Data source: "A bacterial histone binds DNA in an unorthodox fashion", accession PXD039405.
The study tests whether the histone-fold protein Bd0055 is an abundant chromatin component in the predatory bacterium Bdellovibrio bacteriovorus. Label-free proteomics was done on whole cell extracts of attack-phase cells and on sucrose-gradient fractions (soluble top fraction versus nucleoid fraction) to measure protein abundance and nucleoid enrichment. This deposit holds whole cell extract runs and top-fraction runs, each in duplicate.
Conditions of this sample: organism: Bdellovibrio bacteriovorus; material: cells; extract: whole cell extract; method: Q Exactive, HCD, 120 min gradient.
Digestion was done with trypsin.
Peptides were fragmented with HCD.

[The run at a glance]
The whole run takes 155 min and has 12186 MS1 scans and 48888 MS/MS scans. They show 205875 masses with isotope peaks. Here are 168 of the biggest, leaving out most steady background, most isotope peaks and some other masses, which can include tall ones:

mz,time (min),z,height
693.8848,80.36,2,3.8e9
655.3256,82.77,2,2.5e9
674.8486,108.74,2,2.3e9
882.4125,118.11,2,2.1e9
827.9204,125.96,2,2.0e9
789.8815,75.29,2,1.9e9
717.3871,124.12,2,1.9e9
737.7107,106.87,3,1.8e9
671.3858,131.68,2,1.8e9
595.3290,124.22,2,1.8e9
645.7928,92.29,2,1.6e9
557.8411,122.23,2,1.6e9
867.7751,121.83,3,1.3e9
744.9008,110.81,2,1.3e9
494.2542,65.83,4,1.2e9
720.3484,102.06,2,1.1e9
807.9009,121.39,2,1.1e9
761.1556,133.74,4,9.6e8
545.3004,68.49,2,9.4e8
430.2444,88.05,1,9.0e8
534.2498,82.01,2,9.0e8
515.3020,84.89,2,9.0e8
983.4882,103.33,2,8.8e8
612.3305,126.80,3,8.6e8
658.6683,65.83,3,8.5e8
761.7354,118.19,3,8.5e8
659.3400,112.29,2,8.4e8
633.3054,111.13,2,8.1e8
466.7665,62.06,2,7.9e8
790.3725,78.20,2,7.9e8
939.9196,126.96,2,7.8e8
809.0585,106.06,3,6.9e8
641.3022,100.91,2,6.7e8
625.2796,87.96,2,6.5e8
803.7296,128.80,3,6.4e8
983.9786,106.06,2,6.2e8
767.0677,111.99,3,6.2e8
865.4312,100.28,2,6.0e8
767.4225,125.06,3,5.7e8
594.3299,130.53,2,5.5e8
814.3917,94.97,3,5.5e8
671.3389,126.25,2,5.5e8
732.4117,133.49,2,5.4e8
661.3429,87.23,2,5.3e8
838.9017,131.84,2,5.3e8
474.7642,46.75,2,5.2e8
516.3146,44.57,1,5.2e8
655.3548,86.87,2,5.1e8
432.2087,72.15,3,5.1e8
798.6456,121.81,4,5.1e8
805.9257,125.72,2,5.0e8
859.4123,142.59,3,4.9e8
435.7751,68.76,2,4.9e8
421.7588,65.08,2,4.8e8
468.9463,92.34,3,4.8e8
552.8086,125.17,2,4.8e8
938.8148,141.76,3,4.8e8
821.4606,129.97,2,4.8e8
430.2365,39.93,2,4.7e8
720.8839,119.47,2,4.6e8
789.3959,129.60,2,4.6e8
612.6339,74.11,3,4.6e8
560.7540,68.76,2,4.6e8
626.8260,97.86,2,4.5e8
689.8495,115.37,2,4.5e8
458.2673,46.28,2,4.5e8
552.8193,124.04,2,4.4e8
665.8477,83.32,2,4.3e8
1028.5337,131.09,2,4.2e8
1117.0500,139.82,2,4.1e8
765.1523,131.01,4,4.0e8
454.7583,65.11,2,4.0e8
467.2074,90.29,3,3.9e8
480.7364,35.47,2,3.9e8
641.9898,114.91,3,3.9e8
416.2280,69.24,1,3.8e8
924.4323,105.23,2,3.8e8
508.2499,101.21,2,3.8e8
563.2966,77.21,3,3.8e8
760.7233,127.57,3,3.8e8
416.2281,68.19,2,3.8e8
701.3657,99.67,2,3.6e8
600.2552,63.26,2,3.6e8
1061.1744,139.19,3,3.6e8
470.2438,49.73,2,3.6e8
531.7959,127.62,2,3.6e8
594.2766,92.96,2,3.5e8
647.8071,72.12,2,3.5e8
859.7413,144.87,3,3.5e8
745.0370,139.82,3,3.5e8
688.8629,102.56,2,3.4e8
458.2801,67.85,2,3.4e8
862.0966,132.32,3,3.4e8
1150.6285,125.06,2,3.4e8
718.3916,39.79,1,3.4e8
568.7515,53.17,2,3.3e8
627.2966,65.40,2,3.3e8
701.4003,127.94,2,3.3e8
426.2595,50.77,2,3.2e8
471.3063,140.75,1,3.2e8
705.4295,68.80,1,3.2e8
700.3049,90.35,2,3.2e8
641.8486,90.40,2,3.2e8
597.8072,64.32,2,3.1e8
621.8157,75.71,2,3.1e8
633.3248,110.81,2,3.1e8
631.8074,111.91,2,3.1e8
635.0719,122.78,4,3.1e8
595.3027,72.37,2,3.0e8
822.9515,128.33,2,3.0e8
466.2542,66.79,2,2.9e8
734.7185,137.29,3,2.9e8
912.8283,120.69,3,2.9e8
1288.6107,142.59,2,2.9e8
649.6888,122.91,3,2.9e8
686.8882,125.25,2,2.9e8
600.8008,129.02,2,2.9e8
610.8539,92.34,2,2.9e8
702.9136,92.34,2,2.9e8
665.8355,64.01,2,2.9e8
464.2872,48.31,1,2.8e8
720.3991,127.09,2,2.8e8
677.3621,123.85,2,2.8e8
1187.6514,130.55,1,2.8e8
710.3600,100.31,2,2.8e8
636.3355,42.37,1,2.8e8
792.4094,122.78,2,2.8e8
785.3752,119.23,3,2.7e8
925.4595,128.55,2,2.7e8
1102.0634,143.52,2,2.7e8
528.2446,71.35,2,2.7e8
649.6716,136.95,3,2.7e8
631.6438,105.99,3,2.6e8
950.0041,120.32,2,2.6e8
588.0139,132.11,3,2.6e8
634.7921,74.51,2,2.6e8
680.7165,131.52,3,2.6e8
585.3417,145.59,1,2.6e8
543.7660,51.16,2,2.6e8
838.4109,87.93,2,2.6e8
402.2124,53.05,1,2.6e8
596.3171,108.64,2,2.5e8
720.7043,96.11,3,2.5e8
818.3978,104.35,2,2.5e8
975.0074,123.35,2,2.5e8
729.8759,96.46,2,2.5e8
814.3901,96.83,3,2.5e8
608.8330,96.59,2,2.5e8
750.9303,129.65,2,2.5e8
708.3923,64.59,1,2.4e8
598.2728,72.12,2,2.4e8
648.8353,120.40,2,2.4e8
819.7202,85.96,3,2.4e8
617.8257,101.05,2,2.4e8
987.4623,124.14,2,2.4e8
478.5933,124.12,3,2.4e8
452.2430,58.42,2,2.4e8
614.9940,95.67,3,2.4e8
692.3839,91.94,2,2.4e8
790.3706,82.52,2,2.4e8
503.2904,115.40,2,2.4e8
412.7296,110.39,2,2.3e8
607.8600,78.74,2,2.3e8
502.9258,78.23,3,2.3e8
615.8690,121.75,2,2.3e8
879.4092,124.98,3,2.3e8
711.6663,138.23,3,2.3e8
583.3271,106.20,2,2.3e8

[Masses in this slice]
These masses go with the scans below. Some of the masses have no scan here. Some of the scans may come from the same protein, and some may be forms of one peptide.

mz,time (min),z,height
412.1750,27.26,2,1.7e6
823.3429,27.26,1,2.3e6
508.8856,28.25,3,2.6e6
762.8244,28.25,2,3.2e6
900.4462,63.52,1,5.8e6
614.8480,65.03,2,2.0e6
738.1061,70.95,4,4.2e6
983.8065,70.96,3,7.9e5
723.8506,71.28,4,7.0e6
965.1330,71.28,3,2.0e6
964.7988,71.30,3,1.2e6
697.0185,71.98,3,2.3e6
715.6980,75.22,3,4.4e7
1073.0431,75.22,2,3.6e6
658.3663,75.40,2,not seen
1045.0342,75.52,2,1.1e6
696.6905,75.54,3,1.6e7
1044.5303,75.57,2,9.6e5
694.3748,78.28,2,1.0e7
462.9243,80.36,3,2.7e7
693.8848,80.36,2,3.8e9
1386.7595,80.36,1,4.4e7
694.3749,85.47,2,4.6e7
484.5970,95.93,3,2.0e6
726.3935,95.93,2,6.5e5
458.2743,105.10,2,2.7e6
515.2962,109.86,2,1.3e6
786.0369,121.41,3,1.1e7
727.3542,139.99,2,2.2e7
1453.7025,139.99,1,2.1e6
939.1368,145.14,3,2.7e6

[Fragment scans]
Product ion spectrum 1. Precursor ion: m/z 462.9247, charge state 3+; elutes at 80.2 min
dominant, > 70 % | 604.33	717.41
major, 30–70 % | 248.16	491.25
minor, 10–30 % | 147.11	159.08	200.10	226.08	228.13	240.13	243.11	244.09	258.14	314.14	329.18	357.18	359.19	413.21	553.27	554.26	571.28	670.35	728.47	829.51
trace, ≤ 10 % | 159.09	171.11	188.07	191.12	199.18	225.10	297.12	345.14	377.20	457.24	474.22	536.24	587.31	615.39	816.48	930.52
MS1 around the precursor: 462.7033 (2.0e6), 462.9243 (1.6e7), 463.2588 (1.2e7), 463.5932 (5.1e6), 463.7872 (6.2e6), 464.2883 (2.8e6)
Assignments: y1 (147.11) | y2 (248.16) | y3 (377.20) | y4 (491.25) | y5 (604.33) | y6 (717.41) | y7 (816.48) | y8 (930.52) | b2 (159.08) | b3 (258.14) | b4 (329.18) | b5 (457.24) | b6 (571.28) | b7 (670.35) | y3-H2O (359.19) | y4-NH3 (474.22) | b3-H2O (240.13) | b6-H2O (553.27) | b6-NH3 (554.26) | internal VA (171.11) | internal AQ (200.10) | internal NE-H2O (226.08) | internal LN (228.13) | internal QN (243.11) | internal NE (244.09) | internal AQN (314.14) | internal NET (345.14) | internal LNE (357.18) | internal VAQN (413.21)
Sequence: ASVAQNVILNETK
Match confidence: almost certain, 99%
Alternative assignments: n/a

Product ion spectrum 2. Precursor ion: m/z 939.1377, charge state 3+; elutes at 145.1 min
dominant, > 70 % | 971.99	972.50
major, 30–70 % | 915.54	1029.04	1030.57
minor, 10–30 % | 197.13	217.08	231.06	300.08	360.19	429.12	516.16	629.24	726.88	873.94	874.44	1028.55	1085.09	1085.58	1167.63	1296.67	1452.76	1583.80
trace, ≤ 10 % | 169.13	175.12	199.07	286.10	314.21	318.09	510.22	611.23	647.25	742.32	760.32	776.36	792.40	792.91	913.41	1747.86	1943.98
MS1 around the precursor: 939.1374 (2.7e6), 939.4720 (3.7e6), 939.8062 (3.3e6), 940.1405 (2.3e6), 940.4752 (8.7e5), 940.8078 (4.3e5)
Assignments: y1 (175.12) | y8 (915.54) | y9 (1030.57) | y10 (1167.63) | y11 (1296.67) | y13 (1452.76) | y13^2+ (726.88) | y14 (1583.80) | y14^2+ (792.40) | y15^2+ (873.94) | y17^2+ (971.99) | y19^2+ (1085.09) | b2 (231.06) | b3 (318.09) | b6 (647.25) | b3-H2O (300.08) | b4-H2O (429.12) | b5-H2O (516.16) | b6-H2O (629.24) | b7-H2O (742.32) | internal PV-CO (169.13) | internal PV (197.13) | internal SE-H2O (199.07) | internal SE (217.08) | internal SLL (314.21) | internal PVY (360.19) | y14^2+ iso1 (792.91) | y15^2+ iso1 (874.44) | y17^2+ iso1 (972.50)
Sequence: DDSESLLLPVYMGVEHN(deam)AASWLVLR
Match confidence: almost certain, 99%
Alternative assignments: n/a

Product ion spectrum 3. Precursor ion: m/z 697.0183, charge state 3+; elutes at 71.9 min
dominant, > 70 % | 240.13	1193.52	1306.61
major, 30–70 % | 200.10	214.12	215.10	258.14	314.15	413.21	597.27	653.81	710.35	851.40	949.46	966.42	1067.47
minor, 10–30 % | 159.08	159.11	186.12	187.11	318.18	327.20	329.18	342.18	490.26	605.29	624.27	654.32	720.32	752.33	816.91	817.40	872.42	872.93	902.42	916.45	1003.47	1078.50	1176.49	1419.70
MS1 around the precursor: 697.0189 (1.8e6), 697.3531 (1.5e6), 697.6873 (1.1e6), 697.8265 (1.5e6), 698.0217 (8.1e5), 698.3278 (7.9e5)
Against scan 1, this peptide measures about 702.28 Da heavier. Recurring here: scan 1's b2, b3 and b4. Shifted by that mass: that scan's y4 to 1193.52 (y11 here), y5 to 1306.61 (y12 here), y6 to 1419.70 (y13 here).
Assignments: y3 (318.18) | y5 (490.26) | y6 (605.29) | y7 (720.32) | y9 (949.46) | y10 (1078.50) | y11 (1193.52) | y11^2+ (597.27) | y12 (1306.61) | y12^2+ (653.81) | y13 (1419.70) | y13^2+ (710.35) | y15^2+ (816.91) | y17^2+ (916.45) | b2 (159.08) | b3 (258.14) | b4 (329.18) | y11-NH3 (1176.49) | y16-NH3^2+ (872.42) | b3-H2O (240.13) | internal SV-CO (159.11) | internal NV-CO (186.12) | internal SV (187.11) | internal AQ (200.10) | internal NV (214.12) | internal AQN (314.15) | internal NVI (327.20) | internal QNV (342.18) | internal VAQN (413.21) | y15^2+ iso1 (817.40)
Sequence: ASVAQNVILN(deam)ETKDDATGNK
Match confidence: almost certain, 99%
Alternative assignments: n/a

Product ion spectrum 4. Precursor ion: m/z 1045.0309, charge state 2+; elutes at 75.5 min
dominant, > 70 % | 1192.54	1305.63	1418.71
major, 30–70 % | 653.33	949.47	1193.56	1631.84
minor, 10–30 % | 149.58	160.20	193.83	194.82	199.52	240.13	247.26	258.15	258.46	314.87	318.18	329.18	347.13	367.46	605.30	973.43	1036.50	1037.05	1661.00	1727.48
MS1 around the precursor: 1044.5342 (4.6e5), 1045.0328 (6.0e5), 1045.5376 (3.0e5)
Assignments: y3 (318.18) | y6 (605.30) | y9 (949.47) | y11 (1192.54) | y12 (1305.63) | y12^2+ (653.33) | y13 (1418.71) | y15 (1631.84) | b3 (258.15) | b4 (329.18) | b3-H2O (240.13)
Sequence: ASVAQNVILNETKDDATGNK at M+1
Match confidence: highly likely, 90%
Alternative assignments: n/a

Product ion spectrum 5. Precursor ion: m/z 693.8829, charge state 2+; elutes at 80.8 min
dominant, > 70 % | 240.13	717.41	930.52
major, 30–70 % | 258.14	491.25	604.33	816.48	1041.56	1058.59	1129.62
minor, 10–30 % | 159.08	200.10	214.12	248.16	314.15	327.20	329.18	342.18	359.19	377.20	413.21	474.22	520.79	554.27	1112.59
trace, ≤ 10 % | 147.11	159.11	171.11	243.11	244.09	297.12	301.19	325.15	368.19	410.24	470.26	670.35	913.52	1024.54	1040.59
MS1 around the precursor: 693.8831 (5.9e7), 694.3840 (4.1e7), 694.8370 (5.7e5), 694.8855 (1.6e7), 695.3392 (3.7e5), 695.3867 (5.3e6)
Same neutral mass as scan 1, in a different charge state. Recurring here: scan 1's y1, y2, y3, y4, y5, y6, y7 and y8.
Assignments: y1 (147.11) | y2 (248.16) | y3 (377.20) | y4 (491.25) | y5 (604.33) | y6 (717.41) | y7 (816.48) | y8 (930.52) | y9 (1058.59) | y10 (1129.62) | b2 (159.08) | b3 (258.14) | b4 (329.18) | b7 (670.35) | y3-H2O (359.19) | y4-NH3 (474.22) | y9-NH3 (1041.56) | y9-H2O^2+ (520.79) | y10-NH3 (1112.59) | b3-H2O (240.13) | a4 (301.19) | internal VA (171.11) | internal AQ (200.10) | internal NV (214.12) | internal QN (243.11) | internal NE (244.09) | internal AQN (314.15) | internal NVI (327.20) | internal QNV (342.18) | internal VAQN (413.21) | internal ILNE (470.26)
Sequence: ASVAQNVILNETK
Match confidence: almost certain, 99%
Alternative assignments: n/a

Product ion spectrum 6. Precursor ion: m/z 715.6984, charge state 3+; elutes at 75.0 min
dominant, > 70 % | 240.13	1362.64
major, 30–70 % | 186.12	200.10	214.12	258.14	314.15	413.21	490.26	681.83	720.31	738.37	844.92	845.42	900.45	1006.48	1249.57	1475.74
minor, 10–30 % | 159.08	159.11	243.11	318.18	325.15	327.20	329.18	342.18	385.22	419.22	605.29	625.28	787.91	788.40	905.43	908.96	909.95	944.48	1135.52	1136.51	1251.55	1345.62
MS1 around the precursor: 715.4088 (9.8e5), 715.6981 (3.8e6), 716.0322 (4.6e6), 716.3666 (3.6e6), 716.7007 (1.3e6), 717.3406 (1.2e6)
Compared with scan 3, the neutral mass is about 56.04 Da heavier. Recurring here: that scan's b2, b3, b4, y3, y5, y6 and y7. Shifted by that mass, divided by the ion's charge: that scan's y11 to 1249.57, y11^2+ to 625.28, y12 to 1362.64, y12^2+ to 681.83, y13 to 1475.74.
Assignments: y3 (318.18) | y4 (419.22) | y5 (490.26) | y6 (605.29) | y7 (720.31) | y8 (905.43) | y9 (1006.48) | y10 (1135.52) | y11 (1249.57) | y11^2+ (625.28) | y12 (1362.64) | y12^2+ (681.83) | y13 (1475.74) | y13^2+ (738.37) | y14^2+ (787.91) | y15^2+ (844.92) | y16^2+ (908.96) | y17^2+ (944.48) | b2 (159.08) | b3 (258.14) | b4 (329.18) | y12-NH3 (1345.62) | y16-NH3^2+ (900.45) | b3-H2O (240.13) | internal NV-CO (186.12) | internal AQ (200.10) | internal NV (214.12) | internal QN (243.11) | internal AQN (314.15) | internal NVI (327.20) | internal QNV (342.18) | internal VAQN (413.21) | y14^2+ iso1 (788.40) | y15^2+ iso1 (845.42)
Sequence: ASVAQNVILNETK(cam)DDATGNK
Match confidence: highly likely, 90%
Alternative assignments: n/a

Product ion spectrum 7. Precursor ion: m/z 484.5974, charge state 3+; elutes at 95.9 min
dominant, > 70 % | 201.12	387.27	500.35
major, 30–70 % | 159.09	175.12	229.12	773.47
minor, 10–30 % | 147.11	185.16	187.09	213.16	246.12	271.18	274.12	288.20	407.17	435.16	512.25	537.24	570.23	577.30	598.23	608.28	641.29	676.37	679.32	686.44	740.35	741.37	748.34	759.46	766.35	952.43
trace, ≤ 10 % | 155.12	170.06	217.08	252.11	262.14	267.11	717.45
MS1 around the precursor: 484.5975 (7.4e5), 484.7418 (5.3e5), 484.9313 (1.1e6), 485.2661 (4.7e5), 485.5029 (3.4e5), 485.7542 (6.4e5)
Assignments: y1 (175.12) | y2 (288.20) | y3 (387.27) | y4 (500.35) | y5 (686.44) | y6 (773.47) | b5 (537.24) | b6 (608.28) | b7 (679.32) | b8 (766.35) | b9 (952.43) | y2-NH3 (271.18) | b8-H2O (748.34) | internal LV-CO (185.16) | internal VE-CO (201.12) | internal LV (213.16) | internal VE (229.12) | internal SW-CO (246.12) | internal HN (252.11) | internal EH (267.11) | internal SW (274.12) | imm. W (159.09)
Sequence: GVEHNAASWLVLR
Match confidence: almost certain, 99%
Alternative assignments: n/a

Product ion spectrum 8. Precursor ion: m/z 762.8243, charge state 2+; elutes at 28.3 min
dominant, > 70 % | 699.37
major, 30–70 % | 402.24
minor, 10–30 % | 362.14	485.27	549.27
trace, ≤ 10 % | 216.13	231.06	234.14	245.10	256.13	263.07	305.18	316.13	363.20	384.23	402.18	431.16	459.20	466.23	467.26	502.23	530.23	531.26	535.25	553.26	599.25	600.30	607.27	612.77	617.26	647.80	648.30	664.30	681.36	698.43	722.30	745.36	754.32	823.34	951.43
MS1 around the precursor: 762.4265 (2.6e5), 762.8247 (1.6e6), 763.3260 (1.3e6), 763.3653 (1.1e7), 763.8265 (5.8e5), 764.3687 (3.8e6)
Assignments: y3 (363.20) | y5 (607.27) | y6 (722.30) | y7 (823.34) | y8 (951.43) | y12^2+ (647.80) | b2 (231.06) | b8^2+ (402.18) | precursor-NH3^2+ (754.32)
Sequence: DDATGNKTDEDSTR
Match confidence: highly likely, 90%
Alternative assignments: n/a

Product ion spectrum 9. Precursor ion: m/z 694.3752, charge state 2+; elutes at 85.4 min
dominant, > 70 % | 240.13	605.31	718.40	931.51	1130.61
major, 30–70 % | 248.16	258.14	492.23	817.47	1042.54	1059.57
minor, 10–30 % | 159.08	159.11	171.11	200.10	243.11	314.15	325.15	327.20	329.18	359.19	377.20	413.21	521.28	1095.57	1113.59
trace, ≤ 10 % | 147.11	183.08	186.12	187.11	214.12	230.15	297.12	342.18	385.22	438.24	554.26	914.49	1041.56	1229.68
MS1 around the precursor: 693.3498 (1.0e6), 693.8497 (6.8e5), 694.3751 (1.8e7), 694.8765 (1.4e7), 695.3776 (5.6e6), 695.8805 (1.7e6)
Against scan 1, this peptide measures about 0.98 Da heavier. Shared peaks include scan 1's b2, b3, b4, y1, y2 and y3. Shifted by that mass: scan 1's y4 to 492.23, y5 to 605.31, y6 to 718.40, y7 to 817.47, y8 to 931.51.
Assignments: y1 (147.11) | y2 (248.16) | y3 (377.20) | y4 (492.23) | y5 (605.31) | y6 (718.40) | y7 (817.47) | y8 (931.51) | y9 (1059.57) | y10 (1130.61) | y11 (1229.68) | b2 (159.08) | b3 (258.14) | b4 (329.18) | y3-H2O (359.19) | y8-NH3 (914.49) | y9-H2O (1041.56) | y9-NH3 (1042.54) | y9-H2O^2+ (521.28) | y10-NH3 (1113.59) | b3-H2O (240.13) | b6-NH3 (554.26) | a3 (230.15) | internal SV-CO (159.11) | internal VA (171.11) | internal NV-CO (186.12) | internal SV (187.11) | internal AQ (200.10) | internal NV (214.12) | internal QN (243.11) | internal AQN (314.15) | internal NVI (327.20) | internal QNV (342.18) | internal VAQN (413.21)
Sequence: ASVAQNVILN(deam)ETK
Match confidence: almost certain, 99%
Alternative assignments: n/a

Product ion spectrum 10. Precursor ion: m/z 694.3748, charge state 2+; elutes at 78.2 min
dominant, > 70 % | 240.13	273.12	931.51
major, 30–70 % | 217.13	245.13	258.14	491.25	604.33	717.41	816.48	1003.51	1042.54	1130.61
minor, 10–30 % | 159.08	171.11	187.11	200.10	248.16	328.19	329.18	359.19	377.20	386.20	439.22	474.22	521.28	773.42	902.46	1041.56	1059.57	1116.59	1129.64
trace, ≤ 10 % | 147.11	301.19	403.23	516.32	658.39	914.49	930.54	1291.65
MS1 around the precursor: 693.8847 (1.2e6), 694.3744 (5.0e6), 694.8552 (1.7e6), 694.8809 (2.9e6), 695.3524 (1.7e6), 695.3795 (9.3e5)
Same precursor as scan 9, but 7 min earlier. A modification may sit on another residue here, which would move the fragments between the two sites. The peaks in common include scan 9's b3, b4, y1, y2, y3, y8, y9 and y10.
Assignments: y1 (147.11) | y2 (248.16) | y3 (377.20) | y4 (491.25) | y5 (604.33) | y6 (717.41) | y7 (816.48) | y8 (931.51) | y9 (1059.57) | y10 (1130.61) | b2 (159.08) | b3 (258.14) | b4 (329.18) | y3-H2O (359.19) | y4-NH3 (474.22) | y9-H2O (1041.56) | y9-NH3 (1042.54) | y9-H2O^2+ (521.28) | b3-H2O (240.13) | a4 (301.19) | internal VA (171.11) | internal SV (187.11) | internal AQ (200.10) | internal N(deam)VI (328.19) | internal SVAQ (386.20)
Sequence: ASVAQN(deam)VILNETK
Match confidence: almost certain, 99%
Alternative assignments: n/a

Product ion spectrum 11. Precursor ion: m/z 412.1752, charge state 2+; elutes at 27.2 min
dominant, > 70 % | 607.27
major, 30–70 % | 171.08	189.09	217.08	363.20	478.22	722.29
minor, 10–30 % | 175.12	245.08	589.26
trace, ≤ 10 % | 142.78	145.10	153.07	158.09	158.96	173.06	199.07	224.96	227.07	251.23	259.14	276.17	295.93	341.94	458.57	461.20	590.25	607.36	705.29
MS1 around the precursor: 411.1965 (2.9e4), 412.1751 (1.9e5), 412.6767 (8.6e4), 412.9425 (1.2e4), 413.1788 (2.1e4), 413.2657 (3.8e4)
Compared with scan 8, this peptide measures about 701.30 Da lighter. The peaks in common include scan 8's y3, y5 and y6.
Assignments: y1 (175.12) | y2 (276.17) | y3 (363.20) | y4 (478.22) | y5 (607.27) | y6 (722.29) | b2 (217.08) | y1-NH3 (158.09) | y2-NH3 (259.14) | y4-NH3 (461.20) | y5-H2O (589.26) | b2-H2O (199.07) | a2 (189.09) | internal DE-H2O (227.07) | internal DE (245.08)
Sequence: TDEDSTR
Match confidence: almost certain, 99%
Alternative assignments: n/a

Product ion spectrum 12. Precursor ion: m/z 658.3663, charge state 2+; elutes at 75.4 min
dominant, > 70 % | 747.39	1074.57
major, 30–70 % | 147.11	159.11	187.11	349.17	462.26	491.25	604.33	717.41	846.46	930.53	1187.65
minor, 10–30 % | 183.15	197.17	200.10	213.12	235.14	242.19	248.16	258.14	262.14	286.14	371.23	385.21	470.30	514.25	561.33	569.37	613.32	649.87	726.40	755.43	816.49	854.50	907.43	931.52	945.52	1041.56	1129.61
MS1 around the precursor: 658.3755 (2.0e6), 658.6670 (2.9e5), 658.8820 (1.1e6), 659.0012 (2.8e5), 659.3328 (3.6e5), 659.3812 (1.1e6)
Compared with scan 5, the neutral mass is about 71.03 Da lighter. Shared peaks include that scan's y1, y2, y4, y5, y6, y7, y8 and y10. Moved by the same mass: that scan's b3 to 187.11 (b2 here), b4 to 258.14 (b3 here).
Assignments: y1 (147.11) | y2 (248.16) | y4 (491.25) | y5 (604.33) | y6 (717.41) | y7 (816.49) | y8 (930.53) | y10 (1129.61) | b2 (187.11) | b3 (258.14) | y9-NH3 (1041.56) | a2 (159.11)
Sequence: SVAQNVILNETK
Match confidence: almost certain, 99%
Alternative assignments: n/a

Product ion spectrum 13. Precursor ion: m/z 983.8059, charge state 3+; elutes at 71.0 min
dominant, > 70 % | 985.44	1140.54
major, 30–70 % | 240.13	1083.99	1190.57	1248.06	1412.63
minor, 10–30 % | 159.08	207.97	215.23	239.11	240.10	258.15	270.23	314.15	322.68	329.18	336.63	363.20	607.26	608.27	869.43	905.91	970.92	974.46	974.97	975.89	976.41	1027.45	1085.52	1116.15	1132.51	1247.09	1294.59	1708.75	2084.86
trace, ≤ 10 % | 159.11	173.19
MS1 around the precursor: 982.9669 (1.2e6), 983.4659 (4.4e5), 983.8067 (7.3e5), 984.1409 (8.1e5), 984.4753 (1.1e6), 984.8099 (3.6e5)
Assignments: y3 (363.20) | y5 (607.26) | y12 (1294.59) | y16^2+ (905.91) | y18^2+ (1027.45) | y19^2+ (1083.99) | y20^2+ (1140.54) | y22^2+ (1247.09) | b2 (159.08) | b3 (258.15) | b4 (329.18) | b3-H2O (240.13) | internal AQN (314.15)
Sequence: ASVAQNVILNETK(cam)DDATGNKTDEDSTR
Match confidence: less likely, 35%
Alternative assignments: something unlisted [more likely than not, 65%]

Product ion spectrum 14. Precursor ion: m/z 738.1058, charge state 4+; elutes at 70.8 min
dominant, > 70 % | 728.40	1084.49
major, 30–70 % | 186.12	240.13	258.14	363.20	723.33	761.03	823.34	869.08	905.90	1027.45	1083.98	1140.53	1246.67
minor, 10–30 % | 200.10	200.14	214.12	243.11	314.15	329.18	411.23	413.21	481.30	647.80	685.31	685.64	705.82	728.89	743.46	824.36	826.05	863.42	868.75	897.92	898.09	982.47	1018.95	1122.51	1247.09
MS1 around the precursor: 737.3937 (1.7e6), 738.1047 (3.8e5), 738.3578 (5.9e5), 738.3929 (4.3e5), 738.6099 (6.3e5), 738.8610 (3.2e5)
Assignments: y3 (363.20) | y7 (823.34) | y10 (1122.51) | y12^2+ (647.80) | y16^2+ (905.90) | y18^2+ (1027.45) | y18^3+ (685.31) | y19^2+ (1083.98) | y20^2+ (1140.53) | y22^2+ (1247.09) | y24^3+ (898.09) | b3 (258.14) | b4 (329.18) | y18-NH3^2+ (1018.95) | b3-H2O (240.13) | internal NV-CO (186.12) | internal AQ (200.10) | internal NV (214.12) | internal QN (243.11) | internal AQN (314.15)
Sequence: ASVAQNVILNETK(cam)DDATGNKTDEDSTR
Match confidence: less likely, 35%
Alternative assignments: something unlisted [more likely than not, 65%]

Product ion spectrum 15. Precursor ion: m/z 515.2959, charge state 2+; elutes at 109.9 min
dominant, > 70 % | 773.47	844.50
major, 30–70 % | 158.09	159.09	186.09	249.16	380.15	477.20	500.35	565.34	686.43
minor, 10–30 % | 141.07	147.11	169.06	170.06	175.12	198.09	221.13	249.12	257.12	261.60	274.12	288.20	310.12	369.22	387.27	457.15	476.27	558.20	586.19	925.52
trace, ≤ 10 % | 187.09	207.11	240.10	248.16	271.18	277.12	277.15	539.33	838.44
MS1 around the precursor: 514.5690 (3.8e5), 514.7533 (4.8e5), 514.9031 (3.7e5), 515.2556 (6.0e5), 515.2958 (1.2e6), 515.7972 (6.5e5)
Against scan 7, the neutral mass is about 422.19 Da lighter. Shared peaks include that scan's y1, y2, y3, y4, y5 and y6. Moved by the same mass: scan 7's b6 to 186.09 (b2 here), b7 to 257.12 (b3 here).
Assignments: y1 (175.12) | y2 (288.20) | y3 (387.27) | y4 (500.35) | y5 (686.43) | y6 (773.47) | y7 (844.50) | b2 (186.09) | b3 (257.12) | y2-NH3 (271.18) | b2-NH3 (169.06) | b3-NH3 (240.10) | a2 (158.09) | internal SW (274.12) | imm. W (159.09)
Sequence: NAASWLVLR
Match confidence: almost certain, 99%
Alternative assignments: n/a

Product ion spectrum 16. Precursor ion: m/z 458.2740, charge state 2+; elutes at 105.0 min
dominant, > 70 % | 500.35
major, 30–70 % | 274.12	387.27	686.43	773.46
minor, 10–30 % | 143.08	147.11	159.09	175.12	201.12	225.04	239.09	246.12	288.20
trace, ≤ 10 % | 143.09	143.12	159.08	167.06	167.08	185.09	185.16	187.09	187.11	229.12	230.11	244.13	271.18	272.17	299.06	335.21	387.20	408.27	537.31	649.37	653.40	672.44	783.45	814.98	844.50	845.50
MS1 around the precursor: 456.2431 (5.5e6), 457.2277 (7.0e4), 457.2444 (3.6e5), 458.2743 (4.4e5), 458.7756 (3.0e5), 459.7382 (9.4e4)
Compared with scan 15, this peptide measures about 114.04 Da lighter. The peaks in common include scan 15's y1, y2, y3, y4, y5, y6 and y7. Shifted by that mass: scan 15's b3 to 143.08 (b2 here).
Assignments: y1 (175.12) | y2 (288.20) | y3 (387.27) | y4 (500.35) | y5 (686.43) | y6 (773.46) | y7 (844.50) | b2 (143.08) | b3 (230.11) | y2-NH3 (271.18) | y5-NH3^2+ (335.21) | internal SW-CO (246.12) | internal SW (274.12) | internal SWL (387.20) | imm. W (159.09)
Sequence: AASWLVLR
Match confidence: almost certain, 99%
Alternative assignments: n/a

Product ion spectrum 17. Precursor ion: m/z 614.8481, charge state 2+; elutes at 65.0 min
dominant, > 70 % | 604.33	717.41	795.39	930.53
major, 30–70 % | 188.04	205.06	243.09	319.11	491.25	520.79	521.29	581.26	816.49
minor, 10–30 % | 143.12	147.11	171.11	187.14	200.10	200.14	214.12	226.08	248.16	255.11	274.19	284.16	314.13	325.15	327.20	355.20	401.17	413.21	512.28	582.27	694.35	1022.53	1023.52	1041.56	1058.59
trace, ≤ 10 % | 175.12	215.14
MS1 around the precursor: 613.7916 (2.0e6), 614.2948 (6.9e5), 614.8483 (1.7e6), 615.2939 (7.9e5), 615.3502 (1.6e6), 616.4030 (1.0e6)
Compared with scan 12, this peptide measures about 87.04 Da lighter. The peaks in common include that scan's y1, y2, y4, y5, y6, y7 and y8. Moved by the same mass: scan 12's b3 to 171.11 (b2 here).
Assignments: y1 (147.11) | y2 (248.16) | y4 (491.25) | y5 (604.33) | y6 (717.41) | y7 (816.49) | y8 (930.53) | y9 (1058.59) | b2 (171.11) | b4 (413.21) | b5 (512.28) | y9-NH3 (1041.56) | y9-H2O^2+ (520.79) | a2 (143.12) | internal AQ (200.10) | internal NV (214.12) | internal NVI (327.20)
Sequence: VAQNVILNETK
Match confidence: almost certain, 99%
Alternative assignments: n/a

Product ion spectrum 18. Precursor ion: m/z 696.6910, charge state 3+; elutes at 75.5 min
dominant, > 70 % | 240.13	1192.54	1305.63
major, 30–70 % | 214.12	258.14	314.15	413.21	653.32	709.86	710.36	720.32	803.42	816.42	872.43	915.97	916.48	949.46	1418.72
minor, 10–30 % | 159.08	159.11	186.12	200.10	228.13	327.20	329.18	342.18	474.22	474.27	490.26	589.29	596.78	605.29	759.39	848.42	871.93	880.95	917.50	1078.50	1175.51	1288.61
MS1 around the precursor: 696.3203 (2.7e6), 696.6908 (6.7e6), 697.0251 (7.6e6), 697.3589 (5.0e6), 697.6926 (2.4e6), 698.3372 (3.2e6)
Relative to scan 6, this peptide measures about 57.02 Da lighter. Recurring here: that scan's b2, b3, b4, y5, y6 and y7. Shifted by that mass, divided by the ion's charge: that scan's y8 to 848.42, y9 to 949.46, y10 to 1078.50, y11 to 1192.54, y11^2+ to 596.78.
Assignments: y5 (490.26) | y6 (605.29) | y7 (720.32) | y8 (848.42) | y9 (949.46) | y10 (1078.50) | y11 (1192.54) | y11^2+ (596.78) | y12 (1305.63) | y12^2+ (653.32) | y13 (1418.72) | y13^2+ (709.86) | y14^2+ (759.39) | y15^2+ (816.42) | y17^2+ (915.97) | b2 (159.08) | b3 (258.14) | b4 (329.18) | y11-NH3 (1175.51) | y12-NH3 (1288.61) | y16-NH3^2+ (871.93) | b3-H2O (240.13) | internal NV-CO (186.12) | internal AQ (200.10) | internal NV (214.12) | internal LN (228.13) | internal AQN (314.15) | internal NVI (327.20) | internal QNV (342.18) | internal VAQN (413.21) | internal ETKD (474.22) | y13^2+ iso1 (710.36) | y16-NH3^2+ iso1 (872.43)
Sequence: ASVAQNVILNETKDDATGNK
Match confidence: almost certain, 99%
Alternative assignments: n/a

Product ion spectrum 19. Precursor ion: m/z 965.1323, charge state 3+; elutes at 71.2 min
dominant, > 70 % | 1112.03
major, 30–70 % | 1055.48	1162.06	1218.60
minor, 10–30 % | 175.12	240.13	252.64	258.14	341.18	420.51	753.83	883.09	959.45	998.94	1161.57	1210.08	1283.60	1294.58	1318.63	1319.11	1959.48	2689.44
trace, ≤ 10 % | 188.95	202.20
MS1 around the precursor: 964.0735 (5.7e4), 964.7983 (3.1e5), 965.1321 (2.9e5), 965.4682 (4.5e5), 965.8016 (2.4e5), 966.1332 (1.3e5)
Assignments: y1 (175.12) | y12 (1294.58) | y18^2+ (998.94) | y19^2+ (1055.48) | y20^2+ (1112.03) | y21^2+ (1161.57) | y22^2+ (1218.60) | b3 (258.14) | y14-H2O^2+ (753.83) | y22-NH3^2+ (1210.08) | b3-H2O (240.13) | y21^2+ iso1 (1162.06)
Sequence: ASVAQNVILNETKDDATGNKTDEDSTR at M+1
Match confidence: more likely than not, 75%
Alternative assignments: ASVAQN(deam)VILNETKDDATGNKTDEDSTR [less likely, 5%]; ASVAQ(deam)NVILNETKDDATGNKTDEDSTR [less likely, 5%]

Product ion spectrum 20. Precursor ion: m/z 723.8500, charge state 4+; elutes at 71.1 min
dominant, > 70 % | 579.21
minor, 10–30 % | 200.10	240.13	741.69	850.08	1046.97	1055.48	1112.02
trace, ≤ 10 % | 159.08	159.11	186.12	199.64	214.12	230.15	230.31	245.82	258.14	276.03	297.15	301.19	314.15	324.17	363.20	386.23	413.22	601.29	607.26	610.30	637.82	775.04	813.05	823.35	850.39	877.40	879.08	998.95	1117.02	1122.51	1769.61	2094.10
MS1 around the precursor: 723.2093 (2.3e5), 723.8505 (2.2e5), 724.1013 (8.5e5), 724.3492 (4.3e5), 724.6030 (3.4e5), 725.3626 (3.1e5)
Against scan 6, the neutral mass is about 747.30 Da heavier. The peaks in common include scan 6's b2 and b3. Shifted by that mass, divided by the ion's charge: scan 6's y11^2+ to 998.95 (y18^2+ here), y12^2+ to 1055.48 (y19^2+ here), y13^2+ to 1112.02 (y20^2+ here).
Assignments: y3 (363.20) | y5 (607.26) | y7 (823.35) | y10 (1122.51) | y16^2+ (877.40) | y18^2+ (998.95) | y19^2+ (1055.48) | y20^2+ (1112.02) | y20^3+ (741.69) | y24^3+ (879.08) | b2 (159.08) | b3 (258.14) | y19-NH3^2+ (1046.97) | b3-H2O (240.13) | a3 (230.15) | internal AQN (314.15) | internal VAQN (413.22)
Sequence: ASVAQNVILNETKDDATGNKTDEDSTR
Match confidence: highly likely, 90%
Alternative assignments: n/a

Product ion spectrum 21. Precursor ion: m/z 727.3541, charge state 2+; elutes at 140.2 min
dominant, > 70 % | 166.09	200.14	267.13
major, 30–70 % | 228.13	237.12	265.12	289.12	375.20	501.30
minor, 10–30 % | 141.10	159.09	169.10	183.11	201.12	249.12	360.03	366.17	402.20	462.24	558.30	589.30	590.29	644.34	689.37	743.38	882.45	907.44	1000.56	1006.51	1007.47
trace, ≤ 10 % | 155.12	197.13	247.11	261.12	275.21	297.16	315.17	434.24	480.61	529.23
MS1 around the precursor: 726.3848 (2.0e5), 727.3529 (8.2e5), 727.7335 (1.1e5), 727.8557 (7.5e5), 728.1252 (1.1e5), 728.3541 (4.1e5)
Assignments: y1 (166.09) | y2 (267.13) | b2 (228.13) | b3 (375.20) | b4 (462.24) | b5 (590.29) | b6 (689.37) | y2-H2O (249.12) | b7-NH3 (743.38) | b9-H2O (1006.51) | a2 (200.14) | a4 (434.24) | internal YT-CO (237.12) | internal YT-H2O (247.11) | internal YT (265.12) | internal SQV-H2O (297.16) | internal SQV (315.17) | internal TYT (366.17) | internal YTYT (529.23)
Sequence: NLFSQVAYTYTF
Match confidence: almost certain, 99%
Alternative assignments: n/a

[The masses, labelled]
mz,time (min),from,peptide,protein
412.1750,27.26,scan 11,TDEDSTR,Major outer membrane protein (Q6MQN4)
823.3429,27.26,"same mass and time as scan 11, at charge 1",TDEDSTR,Major outer membrane protein (Q6MQN4)
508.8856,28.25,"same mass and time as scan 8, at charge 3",DDATGNKTDEDSTR,Major outer membrane protein (Q6MQN4)
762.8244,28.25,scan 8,DDATGNKTDEDSTR,Major outer membrane protein (Q6MQN4)
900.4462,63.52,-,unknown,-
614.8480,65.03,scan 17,VAQNVILNETK,Major outer membrane protein (Q6MQN4)
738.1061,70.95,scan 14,ASVAQNVILNETK(cam)DDATGNKTDEDSTR (only a guess),"Major outer membrane protein (Q6MQN4), if the peptide is right"
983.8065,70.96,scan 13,ASVAQNVILNETK(cam)DDATGNKTDEDSTR (only a guess),"Major outer membrane protein (Q6MQN4), if the peptide is right"
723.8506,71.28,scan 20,ASVAQNVILNETKDDATGNKTDEDSTR,Major outer membrane protein (Q6MQN4)
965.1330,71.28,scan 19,ASVAQNVILNETKDDATGNKTDEDSTR at M+1 (uncertain),Major outer membrane protein (Q6MQN4)
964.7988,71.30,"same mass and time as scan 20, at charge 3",ASVAQNVILNETKDDATGNKTDEDSTR,Major outer membrane protein (Q6MQN4)
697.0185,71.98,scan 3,ASVAQNVILN(deam)ETKDDATGNK,Major outer membrane protein (Q6MQN4)
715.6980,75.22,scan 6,ASVAQNVILNETK(cam)DDATGNK,Major outer membrane protein (Q6MQN4)
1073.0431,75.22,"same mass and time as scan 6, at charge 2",ASVAQNVILNETK(cam)DDATGNK,Major outer membrane protein (Q6MQN4)
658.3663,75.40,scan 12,SVAQNVILNETK,Major outer membrane protein (Q6MQN4)
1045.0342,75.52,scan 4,ASVAQNVILNETKDDATGNK at M+1,Major outer membrane protein (Q6MQN4)
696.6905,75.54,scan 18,ASVAQNVILNETKDDATGNK,Major outer membrane protein (Q6MQN4)
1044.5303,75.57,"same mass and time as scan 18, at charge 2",ASVAQNVILNETKDDATGNK,Major outer membrane protein (Q6MQN4)
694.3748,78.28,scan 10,ASVAQN(deam)VILNETK,Major outer membrane protein (Q6MQN4)
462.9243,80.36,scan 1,ASVAQNVILNETK,Major outer membrane protein (Q6MQN4)
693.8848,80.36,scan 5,ASVAQNVILNETK,Major outer membrane protein (Q6MQN4)
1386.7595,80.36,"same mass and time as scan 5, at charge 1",ASVAQNVILNETK,Major outer membrane protein (Q6MQN4)
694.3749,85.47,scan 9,ASVAQNVILN(deam)ETK,Major outer membrane protein (Q6MQN4)
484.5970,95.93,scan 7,GVEHNAASWLVLR,Major outer membrane protein (Q6MQN4)
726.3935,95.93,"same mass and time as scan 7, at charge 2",GVEHNAASWLVLR,Major outer membrane protein (Q6MQN4)
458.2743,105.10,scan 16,AASWLVLR,Major outer membrane protein (Q6MQN4)
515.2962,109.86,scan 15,NAASWLVLR,Major outer membrane protein (Q6MQN4)
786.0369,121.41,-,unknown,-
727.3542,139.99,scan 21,NLFSQVAYTYTF,Major outer membrane protein (Q6MQN4)
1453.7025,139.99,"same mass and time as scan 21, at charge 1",NLFSQVAYTYTF,Major outer membrane protein (Q6MQN4)
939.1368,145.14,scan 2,DDSESLLLPVYMGVEHN(deam)AASWLVLR,Major outer membrane protein (Q6MQN4)

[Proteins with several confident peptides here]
- Scans 1, 2, 3, 4, 5, 6, 7, 8, 9, 10, 11, 12, 15, 16, 17, 18, 19, 20 and 21: 12 peptides of Major outer membrane protein (Bd0427, Q6MQN4). These scans cover residues 261-312 and 342-353 of its 353 residues. Scans 13 and 14 may belong here too.